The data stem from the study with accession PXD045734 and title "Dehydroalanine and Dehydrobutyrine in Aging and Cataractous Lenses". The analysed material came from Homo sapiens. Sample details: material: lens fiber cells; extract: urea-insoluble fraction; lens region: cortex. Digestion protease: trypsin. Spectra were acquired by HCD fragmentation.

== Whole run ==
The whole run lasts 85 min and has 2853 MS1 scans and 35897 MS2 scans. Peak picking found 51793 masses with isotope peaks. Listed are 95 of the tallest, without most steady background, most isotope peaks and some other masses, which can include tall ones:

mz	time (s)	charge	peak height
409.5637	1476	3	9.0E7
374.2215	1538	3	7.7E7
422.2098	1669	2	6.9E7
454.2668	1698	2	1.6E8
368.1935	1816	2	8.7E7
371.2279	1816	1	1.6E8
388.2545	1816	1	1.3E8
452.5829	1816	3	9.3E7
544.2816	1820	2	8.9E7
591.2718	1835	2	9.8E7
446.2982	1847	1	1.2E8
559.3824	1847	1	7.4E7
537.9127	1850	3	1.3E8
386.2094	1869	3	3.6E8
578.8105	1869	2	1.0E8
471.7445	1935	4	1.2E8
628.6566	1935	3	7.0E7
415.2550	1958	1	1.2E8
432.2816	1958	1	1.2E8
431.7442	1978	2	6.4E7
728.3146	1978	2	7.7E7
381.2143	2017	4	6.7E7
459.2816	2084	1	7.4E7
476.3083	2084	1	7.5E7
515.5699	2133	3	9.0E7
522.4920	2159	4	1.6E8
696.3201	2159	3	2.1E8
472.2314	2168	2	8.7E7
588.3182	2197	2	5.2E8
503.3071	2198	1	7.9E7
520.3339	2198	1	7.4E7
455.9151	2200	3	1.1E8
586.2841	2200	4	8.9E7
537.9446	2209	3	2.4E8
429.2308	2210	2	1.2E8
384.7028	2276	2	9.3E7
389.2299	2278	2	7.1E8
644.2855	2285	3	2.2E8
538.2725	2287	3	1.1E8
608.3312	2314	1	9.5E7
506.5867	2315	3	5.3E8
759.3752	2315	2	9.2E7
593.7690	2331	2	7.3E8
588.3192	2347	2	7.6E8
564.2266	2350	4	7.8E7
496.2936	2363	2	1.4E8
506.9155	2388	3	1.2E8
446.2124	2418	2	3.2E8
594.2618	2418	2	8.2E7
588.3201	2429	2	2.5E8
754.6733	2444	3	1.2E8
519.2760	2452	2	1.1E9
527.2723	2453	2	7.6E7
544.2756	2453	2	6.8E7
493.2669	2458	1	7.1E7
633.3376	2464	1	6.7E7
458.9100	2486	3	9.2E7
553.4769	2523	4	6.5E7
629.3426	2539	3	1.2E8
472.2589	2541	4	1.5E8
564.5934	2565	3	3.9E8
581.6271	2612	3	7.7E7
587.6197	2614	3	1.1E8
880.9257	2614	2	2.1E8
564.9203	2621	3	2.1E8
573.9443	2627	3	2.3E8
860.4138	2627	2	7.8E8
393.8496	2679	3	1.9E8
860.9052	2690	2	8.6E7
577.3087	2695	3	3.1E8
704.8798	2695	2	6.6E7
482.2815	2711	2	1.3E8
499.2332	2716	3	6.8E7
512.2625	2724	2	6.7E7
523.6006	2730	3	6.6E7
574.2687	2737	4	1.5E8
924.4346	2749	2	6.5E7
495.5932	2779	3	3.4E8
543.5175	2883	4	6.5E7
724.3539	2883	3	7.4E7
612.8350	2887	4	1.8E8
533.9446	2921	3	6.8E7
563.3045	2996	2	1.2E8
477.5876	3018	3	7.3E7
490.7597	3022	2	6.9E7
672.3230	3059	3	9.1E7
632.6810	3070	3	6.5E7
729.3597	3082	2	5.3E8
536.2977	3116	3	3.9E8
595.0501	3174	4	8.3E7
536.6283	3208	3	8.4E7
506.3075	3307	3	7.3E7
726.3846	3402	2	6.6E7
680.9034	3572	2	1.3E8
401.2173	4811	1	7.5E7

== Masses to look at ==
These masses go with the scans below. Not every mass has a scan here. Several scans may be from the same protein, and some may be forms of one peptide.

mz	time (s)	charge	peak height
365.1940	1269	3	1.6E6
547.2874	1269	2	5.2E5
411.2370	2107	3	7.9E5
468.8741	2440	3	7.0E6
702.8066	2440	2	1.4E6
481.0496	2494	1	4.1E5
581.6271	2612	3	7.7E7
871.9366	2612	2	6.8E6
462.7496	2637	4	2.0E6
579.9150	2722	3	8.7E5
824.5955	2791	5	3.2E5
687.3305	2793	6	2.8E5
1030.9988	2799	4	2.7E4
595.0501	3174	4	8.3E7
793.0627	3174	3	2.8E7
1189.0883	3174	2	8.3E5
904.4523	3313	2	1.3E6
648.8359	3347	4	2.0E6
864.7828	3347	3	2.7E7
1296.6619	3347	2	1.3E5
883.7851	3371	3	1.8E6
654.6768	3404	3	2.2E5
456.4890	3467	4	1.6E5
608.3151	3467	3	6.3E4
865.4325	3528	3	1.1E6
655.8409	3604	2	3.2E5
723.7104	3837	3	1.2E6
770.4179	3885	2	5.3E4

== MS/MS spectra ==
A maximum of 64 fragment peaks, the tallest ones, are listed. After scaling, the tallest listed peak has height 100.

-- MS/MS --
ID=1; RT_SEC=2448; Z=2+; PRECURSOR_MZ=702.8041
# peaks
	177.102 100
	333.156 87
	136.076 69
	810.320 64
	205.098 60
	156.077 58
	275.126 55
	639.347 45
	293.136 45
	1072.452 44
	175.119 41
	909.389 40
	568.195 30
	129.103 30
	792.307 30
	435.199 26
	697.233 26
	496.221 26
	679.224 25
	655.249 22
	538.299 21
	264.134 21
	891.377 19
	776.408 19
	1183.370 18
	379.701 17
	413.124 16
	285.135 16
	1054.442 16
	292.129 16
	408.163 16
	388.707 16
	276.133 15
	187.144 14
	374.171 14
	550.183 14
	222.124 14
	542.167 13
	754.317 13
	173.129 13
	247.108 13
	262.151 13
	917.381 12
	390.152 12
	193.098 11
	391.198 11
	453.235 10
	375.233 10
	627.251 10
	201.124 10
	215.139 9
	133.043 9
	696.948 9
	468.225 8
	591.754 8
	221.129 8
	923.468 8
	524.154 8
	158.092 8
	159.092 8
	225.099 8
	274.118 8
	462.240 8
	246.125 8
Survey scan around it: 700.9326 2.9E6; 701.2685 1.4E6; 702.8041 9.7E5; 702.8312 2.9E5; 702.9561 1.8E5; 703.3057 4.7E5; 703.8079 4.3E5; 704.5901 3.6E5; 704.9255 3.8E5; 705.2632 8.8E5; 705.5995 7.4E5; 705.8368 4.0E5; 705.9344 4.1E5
Candidate peptides:
* GFQYVLEC[+57.0215]DHH | secure, 99%
From: Beta-crystallin A4 (CRYBA4, P53673)
Assigned peaks:
immonium C(cam)	133.04
immonium Y	136.08
y1	156.08
a2	177.10
b2	205.10
int(QY-CO)	264.13
y2-H2O	275.13
int(FQ)	276.13
int(QY)	292.13
y2	293.14
b3	333.16
y3-H2O	390.15
int(QYV)	391.20
y3	408.16
int(C[+57.0215]DH)	413.12
a4	468.23
b4	496.22
int(EC[+57.0215]DH)	542.17
y4-H2O	550.18
y4	568.20
y9-H2O^2	591.75
y5-H2O	679.22
y5	697.23
y6-H2O	792.31
y6	810.32
y7-H2O	891.38
y7	909.39
y8-H2O	1054.44
y8	1072.45

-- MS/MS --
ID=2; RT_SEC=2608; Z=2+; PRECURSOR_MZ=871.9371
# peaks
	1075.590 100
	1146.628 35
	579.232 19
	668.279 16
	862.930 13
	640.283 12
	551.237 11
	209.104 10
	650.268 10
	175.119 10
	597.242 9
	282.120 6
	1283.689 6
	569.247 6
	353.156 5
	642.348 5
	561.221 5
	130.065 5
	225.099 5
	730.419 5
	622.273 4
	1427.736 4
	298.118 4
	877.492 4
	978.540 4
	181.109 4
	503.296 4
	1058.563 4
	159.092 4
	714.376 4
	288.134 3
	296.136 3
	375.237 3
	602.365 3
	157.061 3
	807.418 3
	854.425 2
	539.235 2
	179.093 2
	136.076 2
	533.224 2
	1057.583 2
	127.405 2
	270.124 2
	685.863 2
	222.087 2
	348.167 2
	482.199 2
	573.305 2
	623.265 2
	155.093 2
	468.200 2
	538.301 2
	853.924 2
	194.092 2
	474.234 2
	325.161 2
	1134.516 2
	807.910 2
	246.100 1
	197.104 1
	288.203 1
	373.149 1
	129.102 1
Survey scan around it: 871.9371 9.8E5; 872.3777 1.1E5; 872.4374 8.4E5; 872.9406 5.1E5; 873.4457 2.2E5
Candidate peptides:
* EWGSHAPTFQVQSIR | secure, 99%
From: Beta-crystallin A4 (CRYBA4, P53673)
Assigned peaks:
immonium W	159.09
y1	175.12
int(HA-CO)	181.11
int(SH-CO)	197.10
int(HA)	209.10
int(SH)	225.10
int(GSH)	282.12
a2	288.13
y2	288.20
int(SHA)	296.14
b2-H2O	298.12
int(GSHA)	353.16
b3	373.15
y3	375.24
int(WGSH)	468.20
int(PTFQ)	474.23
y4	503.30
y9^2	538.30
a5	569.25
int(PTFQV)	573.31
b5-H2O	579.23
b5	597.24
y5	602.37
a6	640.28
y11^2	642.35
b6-H2O	650.27
b6	668.28
y12^2	685.86
y13^2	714.38
y6	730.42
y14^2	807.42
precursor-H2O^2	862.93
y7	877.49
y8	978.54
y9-H2O	1057.58
y9-NH3	1058.56
y9	1075.59
y10	1146.63
y11	1283.69
y13	1427.74

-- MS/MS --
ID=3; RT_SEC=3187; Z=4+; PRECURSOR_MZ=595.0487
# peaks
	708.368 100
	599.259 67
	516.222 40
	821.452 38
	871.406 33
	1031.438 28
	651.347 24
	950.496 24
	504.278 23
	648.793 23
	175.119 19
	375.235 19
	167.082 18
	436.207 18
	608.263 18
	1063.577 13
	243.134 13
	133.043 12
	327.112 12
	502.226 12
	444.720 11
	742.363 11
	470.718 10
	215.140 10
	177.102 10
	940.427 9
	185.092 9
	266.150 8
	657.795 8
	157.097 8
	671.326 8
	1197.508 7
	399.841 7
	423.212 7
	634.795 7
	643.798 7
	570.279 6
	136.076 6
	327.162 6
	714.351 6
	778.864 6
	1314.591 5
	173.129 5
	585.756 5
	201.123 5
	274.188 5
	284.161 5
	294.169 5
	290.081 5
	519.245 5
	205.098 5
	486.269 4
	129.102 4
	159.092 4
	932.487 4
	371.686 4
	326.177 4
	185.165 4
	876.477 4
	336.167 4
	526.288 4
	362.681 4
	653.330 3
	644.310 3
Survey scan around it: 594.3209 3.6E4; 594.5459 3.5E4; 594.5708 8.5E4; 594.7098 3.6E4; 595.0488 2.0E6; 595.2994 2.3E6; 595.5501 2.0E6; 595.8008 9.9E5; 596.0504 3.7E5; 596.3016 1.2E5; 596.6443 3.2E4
Candidate peptides:
* RHEFTAEC[+57.0215]PSVLELGFETVR | secure, 99%
From: Beta-crystallin A4 (CRYBA4, P53673)
Assigned peaks:
immonium C(cam)	133.04
int(PS-CO)	157.10
int(PS-H2O)	167.08
int(TV-CO)	173.13
y1	175.12
int(GF-CO)	177.10
int(PS)	185.09
int(TV)	201.12
int(GF)	205.10
int(LE-CO)	215.14
int(LE)	243.13
int(PSV-H2O)	266.15
y2	274.19
int(PSV)	284.16
int(EC[+57.0215])	290.08
b2	294.17
y5^2	326.18
b5-H2O^2	327.16
b5^2	336.17
b6-H2O^2	362.68
b6^2	371.69
y3	375.24
b3	423.21
b7^2	436.21
y4-H2O	486.27
y4	504.28
b8^2	516.22
int(PSVLE)	526.29
b4	570.28
b10-H2O^2	599.26
b10^2	608.26
b11-H2O^2	648.79
y5	651.35
b11^2	657.80
b5	671.33
y6	708.37
b6	742.36
b13^2	778.86
y7	821.45
b7	871.41
y8-H2O	932.49
y8	950.50
b8	1031.44
y9	1063.58
b10-H2O	1197.51
b11	1314.59

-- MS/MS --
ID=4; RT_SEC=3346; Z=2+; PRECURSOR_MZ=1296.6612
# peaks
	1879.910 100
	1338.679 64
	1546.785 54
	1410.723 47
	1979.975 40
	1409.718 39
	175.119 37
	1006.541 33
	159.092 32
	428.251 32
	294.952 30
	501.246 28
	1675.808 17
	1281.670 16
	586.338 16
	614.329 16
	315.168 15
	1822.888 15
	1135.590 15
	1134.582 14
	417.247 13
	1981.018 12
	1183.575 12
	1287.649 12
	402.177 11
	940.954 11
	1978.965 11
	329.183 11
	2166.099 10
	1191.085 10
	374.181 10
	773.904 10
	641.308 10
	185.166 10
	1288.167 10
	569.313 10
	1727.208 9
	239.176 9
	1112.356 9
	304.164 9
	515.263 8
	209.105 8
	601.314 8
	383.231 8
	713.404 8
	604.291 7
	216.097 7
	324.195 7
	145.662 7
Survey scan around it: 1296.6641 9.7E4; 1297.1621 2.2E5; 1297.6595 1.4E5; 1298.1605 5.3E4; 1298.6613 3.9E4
Candidate peptides:
* VLSGAWVGFEHAGFQGQQYILER | secure, 99%
From: Beta-crystallin A4 (CRYBA4, P53673)
Assigned peaks:
immonium W	159.09
y1	175.12
a2	185.17
int(HA)	209.11
int(SGA)	216.10
y2	304.16
int(LSGA)	329.18
int(SGAW)	402.18
y3	417.25
b5	428.25
a6	586.34
b6	614.33
b7	713.40
y13^2	773.90
y8	1006.54
y9	1134.58
y9 iso1	1135.59
b11	1183.58
y10	1281.67
precursor-H2O^2	1287.65
y11	1338.68
y12	1409.72
y12 iso1	1410.72
y13	1546.79
y14	1675.81
y15	1822.89
y16	1879.91
y17	1978.97

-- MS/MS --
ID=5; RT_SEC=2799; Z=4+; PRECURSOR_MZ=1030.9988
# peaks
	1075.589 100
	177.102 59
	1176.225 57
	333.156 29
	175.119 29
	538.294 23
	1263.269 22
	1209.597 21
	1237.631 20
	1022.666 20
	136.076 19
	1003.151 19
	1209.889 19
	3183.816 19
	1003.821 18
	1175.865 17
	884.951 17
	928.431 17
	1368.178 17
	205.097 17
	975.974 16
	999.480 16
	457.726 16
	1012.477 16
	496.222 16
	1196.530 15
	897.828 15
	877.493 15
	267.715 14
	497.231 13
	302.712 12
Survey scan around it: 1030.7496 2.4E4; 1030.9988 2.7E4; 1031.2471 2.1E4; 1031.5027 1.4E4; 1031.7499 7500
Candidate peptides:
* GFQYVLEC[+57.0215]DHHSGDYKHFREWGSHAPTFQVQSIR as its M+2 isotope | uncertain, 60%
From: Beta-crystallin A4 (CRYBA4, P53673), if the peptide is right
Assigned peaks:
immonium Y	136.08
y1	175.12
a2	177.10
b2	205.10
b3	333.16
b4	496.22
y9^2	538.29
y7	877.49
y25^3	1003.15
y9	1075.59
y20^2	1237.63

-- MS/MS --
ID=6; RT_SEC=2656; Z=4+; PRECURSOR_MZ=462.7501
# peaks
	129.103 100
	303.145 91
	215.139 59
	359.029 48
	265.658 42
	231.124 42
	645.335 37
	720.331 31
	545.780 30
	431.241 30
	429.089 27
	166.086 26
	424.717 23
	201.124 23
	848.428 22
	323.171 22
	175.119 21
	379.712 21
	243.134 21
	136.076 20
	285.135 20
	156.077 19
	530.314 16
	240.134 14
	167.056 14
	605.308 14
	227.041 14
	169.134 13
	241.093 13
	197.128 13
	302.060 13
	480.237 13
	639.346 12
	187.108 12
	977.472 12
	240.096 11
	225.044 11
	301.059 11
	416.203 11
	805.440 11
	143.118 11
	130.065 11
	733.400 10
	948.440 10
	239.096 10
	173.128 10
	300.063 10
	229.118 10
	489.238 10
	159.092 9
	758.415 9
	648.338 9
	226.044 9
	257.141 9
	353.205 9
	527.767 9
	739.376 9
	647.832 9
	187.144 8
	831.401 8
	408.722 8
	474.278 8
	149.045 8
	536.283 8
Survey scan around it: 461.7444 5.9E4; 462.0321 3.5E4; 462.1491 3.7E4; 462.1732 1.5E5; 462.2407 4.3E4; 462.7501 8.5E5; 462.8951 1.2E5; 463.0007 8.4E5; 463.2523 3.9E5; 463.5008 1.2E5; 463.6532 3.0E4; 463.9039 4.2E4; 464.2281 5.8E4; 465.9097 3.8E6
Candidate peptides:
* APESLFLLEEMRERK | probable, 90%
From: Unconventional myosin-Ie (MYO1E, Q12965)
Assigned peaks:
y6-NH3^2	416.20
y6^2	424.72
b5-H2O	480.24
y7^2	489.24
y8^2	545.78
y6-NH3	831.40
y6	848.43
y7	977.47

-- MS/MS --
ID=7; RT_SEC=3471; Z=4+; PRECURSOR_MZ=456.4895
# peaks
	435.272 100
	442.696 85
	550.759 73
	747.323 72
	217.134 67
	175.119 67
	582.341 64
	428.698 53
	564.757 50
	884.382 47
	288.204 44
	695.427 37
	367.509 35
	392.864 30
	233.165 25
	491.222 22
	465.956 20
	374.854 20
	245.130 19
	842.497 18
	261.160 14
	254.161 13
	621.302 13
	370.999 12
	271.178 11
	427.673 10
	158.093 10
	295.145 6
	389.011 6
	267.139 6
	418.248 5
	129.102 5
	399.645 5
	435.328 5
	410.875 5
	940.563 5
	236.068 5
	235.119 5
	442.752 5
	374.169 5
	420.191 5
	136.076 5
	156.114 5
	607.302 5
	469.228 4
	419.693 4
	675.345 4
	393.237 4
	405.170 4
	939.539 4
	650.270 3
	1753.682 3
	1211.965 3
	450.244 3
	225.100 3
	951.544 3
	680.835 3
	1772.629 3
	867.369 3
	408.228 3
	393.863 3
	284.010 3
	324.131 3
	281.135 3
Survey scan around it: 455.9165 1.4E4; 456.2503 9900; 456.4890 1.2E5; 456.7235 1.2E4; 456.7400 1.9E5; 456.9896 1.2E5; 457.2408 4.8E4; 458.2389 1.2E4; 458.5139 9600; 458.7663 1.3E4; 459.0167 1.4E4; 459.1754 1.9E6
Candidate peptides:
* PRFC[+57.0215]ADHPFLFFIR | secure, 99%
From: Serpin B9 (SERPINB9, P50453) (or a close relative)
Assigned peaks:
y1-NH3	158.09
y1	175.12
int(PF-CO)	217.13
int(FL-CO)	233.17
int(HP)	235.12
int(PF)	245.13
b2	254.16
int(FL)	261.16
y2-NH3	271.18
b4^2	281.14
y2	288.20
int(FF)	295.15
int(ADH)	324.13
b6^2	374.17
int(FLF)	408.23
y3-NH3	418.25
y3	435.27
b7^2	442.70
b8^2	491.22
b9^2	564.76
y4	582.34
b10^2	621.30
y5	695.43
b6	747.32
y6	842.50
b7-NH3	867.37
b7	884.38
y7	939.54

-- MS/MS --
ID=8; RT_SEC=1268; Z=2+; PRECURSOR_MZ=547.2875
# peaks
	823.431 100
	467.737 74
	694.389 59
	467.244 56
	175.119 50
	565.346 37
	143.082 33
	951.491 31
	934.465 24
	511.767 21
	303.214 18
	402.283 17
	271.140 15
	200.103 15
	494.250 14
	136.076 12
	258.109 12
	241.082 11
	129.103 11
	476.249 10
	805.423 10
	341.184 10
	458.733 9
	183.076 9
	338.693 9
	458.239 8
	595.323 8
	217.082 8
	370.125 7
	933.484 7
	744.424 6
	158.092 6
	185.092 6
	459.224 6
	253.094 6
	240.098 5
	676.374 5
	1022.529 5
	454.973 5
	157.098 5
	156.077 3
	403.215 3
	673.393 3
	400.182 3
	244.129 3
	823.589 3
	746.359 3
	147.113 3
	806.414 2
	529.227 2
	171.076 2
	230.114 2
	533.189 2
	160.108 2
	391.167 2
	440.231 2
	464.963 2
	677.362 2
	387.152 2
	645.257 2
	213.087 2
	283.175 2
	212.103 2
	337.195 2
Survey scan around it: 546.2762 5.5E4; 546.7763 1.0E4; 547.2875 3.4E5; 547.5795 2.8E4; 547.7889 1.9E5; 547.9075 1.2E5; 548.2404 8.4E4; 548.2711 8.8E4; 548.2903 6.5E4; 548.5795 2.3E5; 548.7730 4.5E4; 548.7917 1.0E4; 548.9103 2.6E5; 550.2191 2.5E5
Candidate peptides:
* AAQEEYVKR | secure, 99%
From: Fructose-bisphosphate aldolase A (ALDOA, P04075)
Assigned peaks:
immonium Y	136.08
b2	143.08
y1-NH3	158.09
y1	175.12
int(AQ)	200.10
int(QE-CO)	230.11
int(QE-H2O)	240.10
int(QE)	258.11
b3	271.14
y4^2	283.18
y2	303.21
y5-H2O^2	338.69
int(QEE)	387.15
b4	400.18
y3	402.28
y6-H2O^2	403.22
y7-H2O^2	467.24
y7-NH3^2	467.74
y7^2	476.25
y8^2	511.77
b5	529.23
y4	565.35
y5-H2O	676.37
y5-NH3	677.36
y5	694.39
y6-H2O	805.42
y6	823.43
y7-H2O	933.48
y7-NH3	934.47
y7	951.49
y8	1022.53

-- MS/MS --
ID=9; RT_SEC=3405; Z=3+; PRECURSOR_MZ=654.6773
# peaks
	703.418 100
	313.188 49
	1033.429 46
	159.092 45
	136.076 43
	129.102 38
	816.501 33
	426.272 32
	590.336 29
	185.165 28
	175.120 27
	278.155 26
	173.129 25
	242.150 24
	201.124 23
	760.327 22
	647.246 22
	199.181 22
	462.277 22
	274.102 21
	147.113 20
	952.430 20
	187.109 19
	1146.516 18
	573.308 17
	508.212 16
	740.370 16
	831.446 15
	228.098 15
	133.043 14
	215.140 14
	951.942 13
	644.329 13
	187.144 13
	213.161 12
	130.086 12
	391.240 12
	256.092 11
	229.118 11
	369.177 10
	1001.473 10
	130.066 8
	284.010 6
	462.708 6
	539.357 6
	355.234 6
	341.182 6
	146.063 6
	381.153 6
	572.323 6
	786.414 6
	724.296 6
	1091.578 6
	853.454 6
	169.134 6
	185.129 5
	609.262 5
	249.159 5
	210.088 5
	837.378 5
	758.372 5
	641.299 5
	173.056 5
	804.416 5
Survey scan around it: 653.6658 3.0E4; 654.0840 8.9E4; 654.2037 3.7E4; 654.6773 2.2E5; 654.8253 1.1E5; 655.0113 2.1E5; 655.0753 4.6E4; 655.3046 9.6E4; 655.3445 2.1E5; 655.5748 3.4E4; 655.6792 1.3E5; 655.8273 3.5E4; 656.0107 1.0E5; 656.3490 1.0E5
Candidate peptides:
* DGTIKENC[+57.0215]DLIIQAIMK | secure, 99%
From: Single-pass membrane and coiled-coil domain-containing protein 3 (SMCO3, A2RU48)
Assigned peaks:
y1-H2O	129.10
y1-NH3	130.09
immonium C(cam)	133.04
y1	147.11
b2	173.06
b3-H2O	256.09
b3	274.10
y2	278.16
int(IQA)	313.19
int(IIQ)	355.23
b4-H2O	369.18
y3	391.24
int(IIQA)	426.27
y4	462.28
b9-H2O^2	508.21
y5-NH3	573.31
y5	590.34
b6	644.33
y6	703.42
b7	758.37
y7	816.50
b9	1033.43
b10	1146.52

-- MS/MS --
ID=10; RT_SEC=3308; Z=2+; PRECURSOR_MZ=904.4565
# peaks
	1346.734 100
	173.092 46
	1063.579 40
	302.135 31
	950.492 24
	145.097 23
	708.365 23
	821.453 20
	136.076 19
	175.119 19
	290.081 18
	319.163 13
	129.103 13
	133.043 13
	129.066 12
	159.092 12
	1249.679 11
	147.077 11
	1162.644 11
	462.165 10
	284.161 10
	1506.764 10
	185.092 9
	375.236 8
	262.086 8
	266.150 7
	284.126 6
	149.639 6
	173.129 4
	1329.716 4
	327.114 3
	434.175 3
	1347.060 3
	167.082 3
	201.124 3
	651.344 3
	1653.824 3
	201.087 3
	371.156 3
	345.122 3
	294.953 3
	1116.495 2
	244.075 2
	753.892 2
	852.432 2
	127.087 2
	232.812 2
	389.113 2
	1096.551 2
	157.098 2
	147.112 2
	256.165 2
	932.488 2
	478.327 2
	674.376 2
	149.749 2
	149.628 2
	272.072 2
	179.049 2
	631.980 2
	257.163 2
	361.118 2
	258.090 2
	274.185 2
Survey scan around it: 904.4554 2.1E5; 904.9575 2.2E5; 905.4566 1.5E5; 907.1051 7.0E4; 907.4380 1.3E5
Against scan 3, this peptide measures about 569.27 Da lighter. Shared peaks include that scan's y1, y2, y3, y5, y6, y7, y8 and y9. Shifted by that mass: that scan's b6 to 173.09 (b2 here), b7 to 302.14 (b3 here), b8 to 462.17 (b4 here).
Candidate peptides:
* TAEC[+57.0215]PSVLELGFETVR | secure, 99%
From: Beta-crystallin A4 (CRYBA4, P53673)
Assigned peaks:
immonium C(cam)	133.04
a2	145.10
int(PS-CO)	157.10
int(PS-H2O)	167.08
b2	173.09
int(TV-CO)	173.13
y1	175.12
int(PS)	185.09
int(AE)	201.09
int(TV)	201.12
y2-NH3	257.16
int(C[+57.0215]P)	258.09
int(EC[+57.0215]-CO)	262.09
int(PSV-H2O)	266.15
int(EC[+57.0215]-H2O)	272.07
y2	274.19
b3-H2O	284.13
int(PSV)	284.16
int(EC[+57.0215])	290.08
b3	302.14
int(C[+57.0215]PS-H2O)	327.11
int(C[+57.0215]PS)	345.12
int(AEC[+57.0215])	361.12
y3	375.24
b4	462.17
y5	651.34
y6	708.37
y13^2	753.89
y7	821.45
y8-H2O	932.49
y8	950.49
y9	1063.58
y10	1162.64
y11	1249.68
y12-NH3	1329.72
y12	1346.73
y13	1506.76

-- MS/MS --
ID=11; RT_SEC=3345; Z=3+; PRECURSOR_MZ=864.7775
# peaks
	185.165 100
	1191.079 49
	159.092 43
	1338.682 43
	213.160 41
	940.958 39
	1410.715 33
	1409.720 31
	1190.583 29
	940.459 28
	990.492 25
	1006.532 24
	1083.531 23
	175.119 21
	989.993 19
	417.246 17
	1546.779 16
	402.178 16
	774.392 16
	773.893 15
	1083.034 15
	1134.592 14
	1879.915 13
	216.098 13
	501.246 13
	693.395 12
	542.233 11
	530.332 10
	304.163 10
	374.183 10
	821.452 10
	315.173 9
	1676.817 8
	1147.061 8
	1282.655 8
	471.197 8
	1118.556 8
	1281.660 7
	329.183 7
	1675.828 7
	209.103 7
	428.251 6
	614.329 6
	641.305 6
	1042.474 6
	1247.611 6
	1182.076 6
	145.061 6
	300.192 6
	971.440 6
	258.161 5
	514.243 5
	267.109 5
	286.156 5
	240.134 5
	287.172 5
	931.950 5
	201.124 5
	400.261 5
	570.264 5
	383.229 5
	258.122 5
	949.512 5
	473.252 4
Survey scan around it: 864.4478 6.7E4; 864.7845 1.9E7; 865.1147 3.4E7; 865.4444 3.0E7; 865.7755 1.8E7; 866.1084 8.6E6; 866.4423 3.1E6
Same neutral mass as scan 4, at another charge and at about the same time. Recurring here: that scan's y9, y10, y11, y12, y13, y13^2, y14 and y16.
Candidate peptides:
* VLSGAWVGFEHAGFQGQQYILER | secure, 99%
From: Beta-crystallin A4 (CRYBA4, P53673)
Assigned peaks:
int(SG)	145.06
immonium W	159.09
y1	175.12
a2	185.17
int(LS)	201.12
int(HA)	209.10
b2	213.16
int(SGA)	216.10
int(AW)	258.12
int(WV-CO)	258.16
int(EH)	267.11
int(WV)	286.16
b3	300.19
y2	304.16
int(LSGA)	329.18
int(SGAW)	402.18
y3	417.25
b5	428.25
int(GFEH)	471.20
y4	530.33
b6	614.33
y5	693.40
y13^2	773.89
y13^2 iso1	774.39
y6	821.45
y16-NH3^2	931.95
y16^2	940.46
y16^2 iso1	940.96
y7	949.51
y17^2	989.99
y17^2 iso1	990.49
y8	1006.53
y18^2	1083.03
y18^2 iso1	1083.53
y19^2	1118.56
y9	1134.59
y20^2	1147.06
y21-NH3^2	1182.08
y21^2	1190.58
y21^2 iso1	1191.08
y10	1281.66
y10 iso1	1282.66
y11	1338.68
y12	1409.72
y12 iso1	1410.72
y13	1546.78
y14	1675.83
y16	1879.92

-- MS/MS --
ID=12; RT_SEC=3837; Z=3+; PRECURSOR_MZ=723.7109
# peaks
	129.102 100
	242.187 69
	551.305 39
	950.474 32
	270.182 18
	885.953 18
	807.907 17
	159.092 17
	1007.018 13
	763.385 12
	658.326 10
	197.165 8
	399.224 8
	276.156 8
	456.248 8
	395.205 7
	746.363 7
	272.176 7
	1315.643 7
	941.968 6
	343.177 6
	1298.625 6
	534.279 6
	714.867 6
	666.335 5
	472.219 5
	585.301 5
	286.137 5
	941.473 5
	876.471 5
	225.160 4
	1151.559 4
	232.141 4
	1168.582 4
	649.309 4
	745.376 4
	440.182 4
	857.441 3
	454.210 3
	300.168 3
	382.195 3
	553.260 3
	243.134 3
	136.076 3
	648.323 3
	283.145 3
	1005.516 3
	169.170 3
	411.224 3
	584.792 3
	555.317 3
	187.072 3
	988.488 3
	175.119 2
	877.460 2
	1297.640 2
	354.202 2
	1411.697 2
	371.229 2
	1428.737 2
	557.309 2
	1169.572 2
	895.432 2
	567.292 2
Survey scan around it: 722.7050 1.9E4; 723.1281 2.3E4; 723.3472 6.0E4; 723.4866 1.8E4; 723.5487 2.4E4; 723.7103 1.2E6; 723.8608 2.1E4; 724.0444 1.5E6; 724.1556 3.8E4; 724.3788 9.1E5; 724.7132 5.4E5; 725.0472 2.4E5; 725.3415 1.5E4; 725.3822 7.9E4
Candidate peptides:
* KPQGGSGEIKTPEN[+0.9840]DLQ[+0.9840]RGR | outside chance, 35%
From: Pantothenate kinase 1 (PANK1, Q8TE04), if the peptide is right
Assigned peaks:
y1	175.12
y2	232.14
y11^2	658.33
y12^2	714.87
y14^2	807.91
y10-H2O	1169.57
y11-H2O	1297.64
y11-NH3	1298.63
y11	1315.64
y12-NH3	1411.70
y12	1428.74

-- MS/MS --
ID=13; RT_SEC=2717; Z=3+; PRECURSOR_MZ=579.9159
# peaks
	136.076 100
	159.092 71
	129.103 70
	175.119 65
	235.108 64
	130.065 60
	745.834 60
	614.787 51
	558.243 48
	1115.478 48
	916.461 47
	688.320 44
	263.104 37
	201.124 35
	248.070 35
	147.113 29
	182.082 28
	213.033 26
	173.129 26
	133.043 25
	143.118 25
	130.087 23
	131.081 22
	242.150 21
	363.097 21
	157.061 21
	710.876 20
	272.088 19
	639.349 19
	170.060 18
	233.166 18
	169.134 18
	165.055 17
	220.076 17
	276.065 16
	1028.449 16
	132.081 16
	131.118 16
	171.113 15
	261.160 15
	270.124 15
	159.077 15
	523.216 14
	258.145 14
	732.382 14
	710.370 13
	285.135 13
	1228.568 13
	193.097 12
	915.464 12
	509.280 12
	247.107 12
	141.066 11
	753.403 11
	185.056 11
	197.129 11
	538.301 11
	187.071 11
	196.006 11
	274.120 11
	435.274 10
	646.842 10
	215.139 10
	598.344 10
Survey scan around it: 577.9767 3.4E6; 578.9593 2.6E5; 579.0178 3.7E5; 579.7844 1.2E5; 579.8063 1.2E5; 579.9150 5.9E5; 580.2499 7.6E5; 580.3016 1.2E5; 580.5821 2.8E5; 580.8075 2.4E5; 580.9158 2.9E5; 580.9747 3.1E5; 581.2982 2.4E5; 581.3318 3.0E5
Candidate peptides:
* SC[+57.0215]DFLSSFRDSC[+57.0215]Q[+0.9840]K | probable, 95%
From: Serpin B6 (SERPINB6, P35237)
Assigned peaks:
y1-H2O	129.10
y1-NH3	130.09
immonium C(cam)	133.04
y1	147.11
a2	220.08
b2	248.07
y2-H2O	258.15
b3	363.10
y4	523.22
y9^2	558.24
y10^2	614.79
y11^2	688.32
y12^2	745.83
y8	1028.45
y9	1115.48
y10	1228.57

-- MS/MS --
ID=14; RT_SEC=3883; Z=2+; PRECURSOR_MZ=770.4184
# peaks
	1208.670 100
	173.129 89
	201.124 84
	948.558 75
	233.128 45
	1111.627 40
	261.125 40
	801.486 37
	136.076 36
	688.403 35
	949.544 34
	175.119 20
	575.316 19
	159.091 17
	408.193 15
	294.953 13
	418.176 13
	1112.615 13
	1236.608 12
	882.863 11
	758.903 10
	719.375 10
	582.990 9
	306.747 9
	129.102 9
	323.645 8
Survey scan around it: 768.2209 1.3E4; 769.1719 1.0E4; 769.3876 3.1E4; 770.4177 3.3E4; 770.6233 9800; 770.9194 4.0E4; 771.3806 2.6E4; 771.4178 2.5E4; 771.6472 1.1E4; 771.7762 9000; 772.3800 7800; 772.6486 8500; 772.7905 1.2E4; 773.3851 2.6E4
Candidate peptides:
* SLMPYFLLTQ[+0.9840]AVR | probable, 95%
From: 26S proteasome non-ATPase regulatory subunit 3 (PSMD3, O43242)
Assigned peaks:
immonium Y	136.08
a2	173.13
y1	175.12
b2	201.12
int(PY-CO)	233.13
int(PY)	261.13
int(PYF)	408.19
y5	575.32
y6	688.40
y7	801.49
y8	948.56
y9	1111.63
y10	1208.67

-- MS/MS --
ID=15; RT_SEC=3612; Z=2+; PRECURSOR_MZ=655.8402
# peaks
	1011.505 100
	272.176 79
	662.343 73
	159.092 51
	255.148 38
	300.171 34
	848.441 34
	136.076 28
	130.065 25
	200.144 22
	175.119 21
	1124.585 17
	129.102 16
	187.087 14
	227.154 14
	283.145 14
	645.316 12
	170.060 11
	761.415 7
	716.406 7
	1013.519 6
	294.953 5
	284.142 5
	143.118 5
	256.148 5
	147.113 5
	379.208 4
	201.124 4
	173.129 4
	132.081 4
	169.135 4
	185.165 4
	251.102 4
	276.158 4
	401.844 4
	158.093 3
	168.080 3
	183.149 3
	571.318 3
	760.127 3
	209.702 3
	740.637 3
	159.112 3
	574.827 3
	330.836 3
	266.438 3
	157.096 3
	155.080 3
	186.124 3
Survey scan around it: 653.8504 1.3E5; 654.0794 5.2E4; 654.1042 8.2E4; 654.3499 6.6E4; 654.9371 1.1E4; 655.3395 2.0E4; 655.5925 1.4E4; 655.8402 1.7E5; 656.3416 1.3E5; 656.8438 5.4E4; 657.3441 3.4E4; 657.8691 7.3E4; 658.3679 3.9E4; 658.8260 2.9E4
Candidate peptides:
* WLYSVPWGFR | secure, 99%
From: Lactase-like protein (LCTL, Q6UWM7)
Assigned peaks:
immonium Y	136.08
y1-NH3	158.09
immonium W	159.09
y1	175.12
int(YS)	251.10
a2	272.18
int(PW)	284.14
b2	300.17
y3	379.21
y5-NH3	645.32
y5	662.34
y6	761.42
y7	848.44
y8	1011.51
y9	1124.59

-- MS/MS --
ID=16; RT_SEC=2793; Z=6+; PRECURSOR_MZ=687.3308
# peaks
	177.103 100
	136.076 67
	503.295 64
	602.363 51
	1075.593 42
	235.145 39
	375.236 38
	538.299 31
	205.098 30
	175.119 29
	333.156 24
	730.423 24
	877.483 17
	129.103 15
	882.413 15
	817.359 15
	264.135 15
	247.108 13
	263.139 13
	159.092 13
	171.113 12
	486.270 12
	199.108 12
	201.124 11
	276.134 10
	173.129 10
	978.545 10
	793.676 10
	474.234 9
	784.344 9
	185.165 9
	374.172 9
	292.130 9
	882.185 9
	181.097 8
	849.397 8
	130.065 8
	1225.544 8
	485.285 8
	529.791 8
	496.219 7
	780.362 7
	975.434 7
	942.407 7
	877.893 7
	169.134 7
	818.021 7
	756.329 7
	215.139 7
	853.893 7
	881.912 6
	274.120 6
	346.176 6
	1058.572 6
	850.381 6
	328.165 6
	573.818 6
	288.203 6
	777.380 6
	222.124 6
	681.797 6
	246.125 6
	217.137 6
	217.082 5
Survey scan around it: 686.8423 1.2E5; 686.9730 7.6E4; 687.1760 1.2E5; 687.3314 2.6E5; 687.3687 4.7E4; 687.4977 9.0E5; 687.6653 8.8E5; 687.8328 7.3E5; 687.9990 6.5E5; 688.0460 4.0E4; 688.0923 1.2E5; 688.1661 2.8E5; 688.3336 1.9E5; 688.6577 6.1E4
Compared with scan 2, this peptide measures about 2376.08 Da heavier. Shared peaks include scan 2's y3, y4, y5, y6, y7, y8, y9 and y9^2.
Candidate peptides:
* GFQYVLEC[+57.0215]DHHSGDYKHFREWGSHAPTFQVQSIR | probable, 90%
From: Beta-crystallin A4 (CRYBA4, P53673)
Assigned peaks:
immonium Y	136.08
immonium W	159.09
int(PT-CO)	171.11
int(SI-CO)	173.13
y1	175.12
a2	177.10
int(PT-H2O)	181.10
int(PT)	199.11
int(SI)	201.12
b2	205.10
int(YV-CO)	235.15
int(YV)	263.14
int(QY-CO)	264.14
int(FQ)	276.13
y2	288.20
int(QY)	292.13
int(PTF-H2O)	328.17
b3	333.16
int(PTF)	346.18
y3	375.24
int(PTFQ)	474.23
y4-H2O	485.29
y4-NH3	486.27
b4	496.22
y4	503.30
y9-NH3^2	529.79
y9^2	538.30
y10^2	573.82
y5	602.36
y6	730.42
y7	877.48
y8	978.55
y9-NH3	1058.57
y9	1075.59

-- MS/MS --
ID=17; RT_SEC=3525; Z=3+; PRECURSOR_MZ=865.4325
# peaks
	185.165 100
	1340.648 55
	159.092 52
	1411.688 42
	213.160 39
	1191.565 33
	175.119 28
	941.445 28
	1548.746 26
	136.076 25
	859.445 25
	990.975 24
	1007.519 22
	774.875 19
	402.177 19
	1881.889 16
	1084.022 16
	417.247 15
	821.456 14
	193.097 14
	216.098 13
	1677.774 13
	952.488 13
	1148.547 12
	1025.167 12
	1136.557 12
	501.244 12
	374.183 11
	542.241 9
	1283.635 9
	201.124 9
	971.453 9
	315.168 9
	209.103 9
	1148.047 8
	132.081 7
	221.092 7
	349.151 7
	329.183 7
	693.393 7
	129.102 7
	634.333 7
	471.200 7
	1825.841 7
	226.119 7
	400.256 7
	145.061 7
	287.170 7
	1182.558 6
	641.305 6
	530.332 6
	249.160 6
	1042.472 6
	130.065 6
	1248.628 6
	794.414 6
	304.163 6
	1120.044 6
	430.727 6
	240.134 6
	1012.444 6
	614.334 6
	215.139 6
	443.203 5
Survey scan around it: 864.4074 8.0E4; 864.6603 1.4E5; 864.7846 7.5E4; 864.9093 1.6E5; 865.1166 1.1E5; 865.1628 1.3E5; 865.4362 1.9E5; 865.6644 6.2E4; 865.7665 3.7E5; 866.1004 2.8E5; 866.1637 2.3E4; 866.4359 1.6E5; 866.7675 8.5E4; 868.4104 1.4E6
Compared with scan 11, the neutral mass is about 1.96 Da heavier. The peaks in common include scan 11's b2, b6, y1, y2, y3, y4, y5 and y6. Shifted by that mass: scan 11's y9 to 1136.56, y10 to 1283.64, y11 to 1340.65, y12 to 1411.69, y13 to 1548.75.
Candidate peptides:
* VLSGAWVGFEHAGFQ[+0.9840]GQ[+0.9840]QYILER | probable, 95%
From: Beta-crystallin A4 (CRYBA4, P53673)
Assigned peaks:
immonium Y	136.08
int(SG)	145.06
immonium W	159.09
y1	175.12
a2	185.17
int(LS)	201.12
int(HA)	209.10
b2	213.16
int(SGA)	216.10
y2	304.16
int(LSGA)	329.18
int(SGAW)	402.18
y3	417.25
int(GFEH)	471.20
y4	530.33
b6	614.33
y5	693.39
y13^2	774.88
y6	821.46
y16^2	941.45
y17^2	990.98
y8	1007.52
y18^2	1084.02
y9	1136.56
y20^2	1148.05
y20^2 iso1	1148.55
y21-H2O^2	1182.56
y21^2	1191.57
y10	1283.64
y11	1340.65
y12	1411.69
y13	1548.75
y14	1677.77
y16	1881.89

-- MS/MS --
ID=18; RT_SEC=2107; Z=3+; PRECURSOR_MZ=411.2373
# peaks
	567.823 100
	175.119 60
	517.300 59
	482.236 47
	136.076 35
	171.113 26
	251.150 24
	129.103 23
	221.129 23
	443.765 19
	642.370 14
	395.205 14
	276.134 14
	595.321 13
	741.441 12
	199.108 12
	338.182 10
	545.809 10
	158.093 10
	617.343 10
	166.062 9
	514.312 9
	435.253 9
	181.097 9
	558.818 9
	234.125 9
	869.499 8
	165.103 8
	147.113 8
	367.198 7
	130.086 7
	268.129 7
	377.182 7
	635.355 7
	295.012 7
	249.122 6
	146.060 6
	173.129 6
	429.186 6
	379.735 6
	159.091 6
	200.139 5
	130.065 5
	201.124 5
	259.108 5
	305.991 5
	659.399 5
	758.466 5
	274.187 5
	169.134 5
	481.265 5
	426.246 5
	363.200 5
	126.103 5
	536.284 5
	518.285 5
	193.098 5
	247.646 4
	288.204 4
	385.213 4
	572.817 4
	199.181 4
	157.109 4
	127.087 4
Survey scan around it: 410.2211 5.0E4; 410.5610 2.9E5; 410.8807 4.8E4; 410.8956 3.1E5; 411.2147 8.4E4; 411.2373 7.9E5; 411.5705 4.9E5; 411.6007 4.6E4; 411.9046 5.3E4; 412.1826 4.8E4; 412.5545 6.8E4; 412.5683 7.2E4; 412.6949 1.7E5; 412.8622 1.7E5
Candidate peptides:
* PTFQVQSIRR | secure, 99%
From: Beta-crystallin A4 (CRYBA4, P53673)
Assigned peaks:
y1-H2O	157.11
y1-NH3	158.09
a2	171.11
int(SI-CO)	173.13
y1	175.12
b2-H2O	181.10
b2	199.11
int(SI)	201.12
int(TF-CO)	221.13
int(TF)	249.12
int(FQ)	276.13
int(TFQ)	377.18
y6^2	379.74
y7-NH3^2	435.25
y7^2	443.77
y4-NH3	514.31
y8^2	517.30
y9-H2O^2	558.82
y9^2	567.82
y5-NH3	642.37
y5	659.40
y6-NH3	741.44
y6	758.47
y7-NH3	869.50

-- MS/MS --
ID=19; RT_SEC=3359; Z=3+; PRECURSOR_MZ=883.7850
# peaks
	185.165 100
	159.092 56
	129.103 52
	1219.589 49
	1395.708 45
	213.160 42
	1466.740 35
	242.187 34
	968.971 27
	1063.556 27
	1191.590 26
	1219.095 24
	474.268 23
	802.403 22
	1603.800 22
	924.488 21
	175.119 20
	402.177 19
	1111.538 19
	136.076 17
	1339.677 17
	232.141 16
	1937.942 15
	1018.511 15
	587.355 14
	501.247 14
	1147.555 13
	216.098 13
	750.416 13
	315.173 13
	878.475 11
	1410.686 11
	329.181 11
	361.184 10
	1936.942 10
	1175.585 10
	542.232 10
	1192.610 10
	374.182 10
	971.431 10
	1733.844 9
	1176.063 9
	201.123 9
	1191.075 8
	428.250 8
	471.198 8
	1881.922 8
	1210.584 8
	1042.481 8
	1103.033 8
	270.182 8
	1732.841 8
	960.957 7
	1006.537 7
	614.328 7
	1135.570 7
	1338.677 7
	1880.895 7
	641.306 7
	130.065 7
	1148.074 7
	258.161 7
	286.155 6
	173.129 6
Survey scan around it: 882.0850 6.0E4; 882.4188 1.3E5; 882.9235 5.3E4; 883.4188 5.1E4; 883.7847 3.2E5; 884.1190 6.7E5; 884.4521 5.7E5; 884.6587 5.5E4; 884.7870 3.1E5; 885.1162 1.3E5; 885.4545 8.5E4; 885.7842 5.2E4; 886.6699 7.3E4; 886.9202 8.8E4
Compared with scan 11, the neutral mass is about 57.02 Da heavier. The peaks in common include that scan's b2, b5, b6 and y1. Shifted by that mass: scan 11's y2 to 361.18, y3 to 474.27, y4 to 587.36, y5 to 750.42, y6 to 878.48.
Candidate peptides:
* VLSGAWVGFEHAGFQGQQYILE[+57.0215]R | favoured, 75%
From: Beta-crystallin A4 (CRYBA4, P53673), if the peptide is right
Assigned peaks:
immonium Y	136.08
immonium W	159.09
int(LS-CO)	173.13
y1	175.12
a2	185.17
int(LS)	201.12
b2	213.16
int(SGA)	216.10
int(WV-CO)	258.16
int(WV)	286.16
int(LSGA)	329.18
y2	361.18
int(SGAW)	402.18
b5	428.25
int(GFEH)	471.20
y3	474.27
y4	587.36
b6	614.33
y5	750.42
y13^2	802.40
y6	878.48
y16^2	968.97
y7	1006.54
y17^2	1018.51
y8	1063.56
y18-NH3^2	1103.03
y18^2	1111.54
y20^2	1175.59
y21-NH3^2	1210.58
y21^2	1219.10
y21^2 iso1	1219.59
y10	1338.68
y11	1395.71
y12	1466.74
y13	1603.80
y14	1732.84
y14 iso1	1733.84
b18-H2O	1881.92
y16	1936.94
y16 iso1	1937.94

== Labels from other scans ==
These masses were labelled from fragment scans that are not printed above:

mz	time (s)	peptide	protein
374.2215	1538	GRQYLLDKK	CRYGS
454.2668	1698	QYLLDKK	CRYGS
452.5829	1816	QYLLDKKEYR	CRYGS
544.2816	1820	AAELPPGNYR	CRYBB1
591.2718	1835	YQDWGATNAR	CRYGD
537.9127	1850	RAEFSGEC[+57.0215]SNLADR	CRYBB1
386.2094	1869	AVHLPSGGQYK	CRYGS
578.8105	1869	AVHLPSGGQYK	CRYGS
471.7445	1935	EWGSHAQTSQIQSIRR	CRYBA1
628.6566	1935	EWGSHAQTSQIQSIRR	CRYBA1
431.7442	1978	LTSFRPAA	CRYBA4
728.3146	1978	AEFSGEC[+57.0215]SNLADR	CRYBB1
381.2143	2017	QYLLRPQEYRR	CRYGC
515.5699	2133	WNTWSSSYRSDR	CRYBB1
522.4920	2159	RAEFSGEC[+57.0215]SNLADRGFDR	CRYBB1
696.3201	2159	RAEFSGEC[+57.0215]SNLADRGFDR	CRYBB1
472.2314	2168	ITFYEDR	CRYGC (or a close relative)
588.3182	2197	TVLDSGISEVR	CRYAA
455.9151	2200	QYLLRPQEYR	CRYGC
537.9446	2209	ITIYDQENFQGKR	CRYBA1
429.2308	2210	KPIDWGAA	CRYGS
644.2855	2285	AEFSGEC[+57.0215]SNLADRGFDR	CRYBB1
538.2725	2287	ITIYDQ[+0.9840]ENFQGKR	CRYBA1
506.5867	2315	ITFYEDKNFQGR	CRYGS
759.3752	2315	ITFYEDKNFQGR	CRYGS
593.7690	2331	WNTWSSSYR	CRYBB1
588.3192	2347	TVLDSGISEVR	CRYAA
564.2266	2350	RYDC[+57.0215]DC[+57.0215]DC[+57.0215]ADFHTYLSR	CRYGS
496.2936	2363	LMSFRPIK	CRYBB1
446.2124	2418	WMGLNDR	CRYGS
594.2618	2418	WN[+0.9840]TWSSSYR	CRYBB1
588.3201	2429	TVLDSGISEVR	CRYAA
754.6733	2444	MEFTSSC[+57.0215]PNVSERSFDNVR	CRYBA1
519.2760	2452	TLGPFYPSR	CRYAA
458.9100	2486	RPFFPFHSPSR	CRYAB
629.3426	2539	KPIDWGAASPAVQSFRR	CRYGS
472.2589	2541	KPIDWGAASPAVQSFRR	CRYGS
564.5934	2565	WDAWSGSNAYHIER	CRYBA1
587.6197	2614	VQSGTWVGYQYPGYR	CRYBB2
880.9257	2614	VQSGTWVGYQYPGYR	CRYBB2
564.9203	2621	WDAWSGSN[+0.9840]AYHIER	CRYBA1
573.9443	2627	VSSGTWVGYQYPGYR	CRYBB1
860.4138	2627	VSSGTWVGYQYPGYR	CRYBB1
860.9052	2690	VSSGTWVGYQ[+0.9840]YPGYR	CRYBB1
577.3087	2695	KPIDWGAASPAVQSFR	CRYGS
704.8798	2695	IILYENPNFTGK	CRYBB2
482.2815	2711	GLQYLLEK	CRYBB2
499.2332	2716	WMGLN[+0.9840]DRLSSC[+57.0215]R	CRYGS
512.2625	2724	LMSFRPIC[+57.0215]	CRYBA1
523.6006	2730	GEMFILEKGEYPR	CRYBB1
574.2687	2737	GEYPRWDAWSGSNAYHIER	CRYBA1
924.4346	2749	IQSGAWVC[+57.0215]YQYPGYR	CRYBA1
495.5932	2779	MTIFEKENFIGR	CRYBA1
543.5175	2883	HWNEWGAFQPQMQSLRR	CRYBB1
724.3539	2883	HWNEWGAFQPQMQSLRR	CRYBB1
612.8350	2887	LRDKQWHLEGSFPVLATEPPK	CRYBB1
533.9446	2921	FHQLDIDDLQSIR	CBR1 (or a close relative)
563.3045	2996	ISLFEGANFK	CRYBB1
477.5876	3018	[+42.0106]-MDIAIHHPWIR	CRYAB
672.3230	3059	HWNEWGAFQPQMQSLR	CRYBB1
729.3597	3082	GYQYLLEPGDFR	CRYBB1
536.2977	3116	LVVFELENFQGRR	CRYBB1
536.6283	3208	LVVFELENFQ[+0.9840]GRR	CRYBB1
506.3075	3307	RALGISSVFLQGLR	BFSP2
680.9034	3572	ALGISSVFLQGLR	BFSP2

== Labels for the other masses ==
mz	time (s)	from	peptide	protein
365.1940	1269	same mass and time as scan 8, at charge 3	AAQEEYVKR	ALDOA
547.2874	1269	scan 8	AAQEEYVKR	ALDOA
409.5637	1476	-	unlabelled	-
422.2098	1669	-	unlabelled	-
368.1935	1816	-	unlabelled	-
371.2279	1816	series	likely an ethoxylated polymer, in a series 44.026 Da apart in neutral mass	-
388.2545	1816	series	likely an ethoxylated polymer, in a series 44.026 Da apart in neutral mass	-
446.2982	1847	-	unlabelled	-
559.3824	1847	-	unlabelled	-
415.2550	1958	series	likely an ethoxylated polymer, in a series 44.026 Da apart in neutral mass	-
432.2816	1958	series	likely an ethoxylated polymer, in a series 44.026 Da apart in neutral mass	-
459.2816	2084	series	likely an ethoxylated polymer, in a series 44.026 Da apart in neutral mass	-
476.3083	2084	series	likely an ethoxylated polymer, in a series 44.026 Da apart in neutral mass	-
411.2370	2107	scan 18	PTFQVQSIRR	CRYBA4
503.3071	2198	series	likely an ethoxylated polymer, in a series 44.026 Da apart in neutral mass	-
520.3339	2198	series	likely an ethoxylated polymer, in a series 44.026 Da apart in neutral mass	-
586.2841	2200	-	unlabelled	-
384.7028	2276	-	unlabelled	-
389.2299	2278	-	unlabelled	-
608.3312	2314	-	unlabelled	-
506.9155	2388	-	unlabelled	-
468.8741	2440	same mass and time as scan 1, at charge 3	GFQYVLEC[+57.0215]DHH	CRYBA4
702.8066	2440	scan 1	GFQYVLEC[+57.0215]DHH	CRYBA4
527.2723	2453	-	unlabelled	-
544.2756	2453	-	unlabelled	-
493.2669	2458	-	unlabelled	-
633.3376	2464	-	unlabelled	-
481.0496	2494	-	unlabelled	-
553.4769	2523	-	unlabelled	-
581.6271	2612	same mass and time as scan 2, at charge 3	EWGSHAPTFQVQSIR	CRYBA4
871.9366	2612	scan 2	EWGSHAPTFQVQSIR	CRYBA4
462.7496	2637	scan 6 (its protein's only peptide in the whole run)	APESLFLLEEMRERK	MYO1E (rests on one peptide)
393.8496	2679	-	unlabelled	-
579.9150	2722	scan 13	SC[+57.0215]DFLSSFRDSC[+57.0215]Q[+0.9840]K	SERPINB6
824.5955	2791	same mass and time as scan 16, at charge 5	GFQYVLEC[+57.0215]DHHSGDYKHFREWGSHAPTFQVQSIR	CRYBA4
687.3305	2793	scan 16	GFQYVLEC[+57.0215]DHHSGDYKHFREWGSHAPTFQVQSIR	CRYBA4
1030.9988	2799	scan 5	GFQYVLEC[+57.0215]DHHSGDYKHFREWGSHAPTFQVQSIR as its M+2 isotope (uncertain)	CRYBA4, if the peptide is right
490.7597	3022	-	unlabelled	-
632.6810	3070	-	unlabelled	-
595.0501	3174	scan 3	RHEFTAEC[+57.0215]PSVLELGFETVR	CRYBA4
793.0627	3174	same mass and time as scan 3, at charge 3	RHEFTAEC[+57.0215]PSVLELGFETVR	CRYBA4
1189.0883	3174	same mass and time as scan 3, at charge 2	RHEFTAEC[+57.0215]PSVLELGFETVR	CRYBA4
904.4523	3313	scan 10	TAEC[+57.0215]PSVLELGFETVR	CRYBA4
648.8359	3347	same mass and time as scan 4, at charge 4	VLSGAWVGFEHAGFQGQQYILER	CRYBA4
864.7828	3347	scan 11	VLSGAWVGFEHAGFQGQQYILER	CRYBA4
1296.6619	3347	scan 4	VLSGAWVGFEHAGFQGQQYILER	CRYBA4
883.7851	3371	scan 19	VLSGAWVGFEHAGFQGQQYILE[+57.0215]R (uncertain)	CRYBA4, if the peptide is right
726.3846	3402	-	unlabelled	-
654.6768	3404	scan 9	DGTIKENC[+57.0215]DLIIQAIMK	SMCO3
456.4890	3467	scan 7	PRFC[+57.0215]ADHPFLFFIR	SERPINB9 (or a close relative)
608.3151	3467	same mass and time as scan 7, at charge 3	PRFC[+57.0215]ADHPFLFFIR	SERPINB9 (or a close relative)
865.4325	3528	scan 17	VLSGAWVGFEHAGFQ[+0.9840]GQ[+0.9840]QYILER	CRYBA4
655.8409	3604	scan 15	WLYSVPWGFR	LCTL
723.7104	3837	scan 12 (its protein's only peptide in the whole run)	KPQGGSGEIKTPEN[+0.9840]DLQ[+0.9840]RGR (only a guess)	PANK1, if the peptide is right (rests on one peptide)
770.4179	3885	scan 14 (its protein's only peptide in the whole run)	SLMPYFLLTQ[+0.9840]AVR	PSMD3 (rests on one peptide)
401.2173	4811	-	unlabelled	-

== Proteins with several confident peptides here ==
- Scans 1, 2, 3, 4, 10, 11, 16, 17 and 18: 7 peptides of Beta-crystallin A4 (CRYBA4, P53673). These scans cover residues 26-45, 49-71 and 159-193 of its 196 residues. Scans 5 and 19 may belong here too.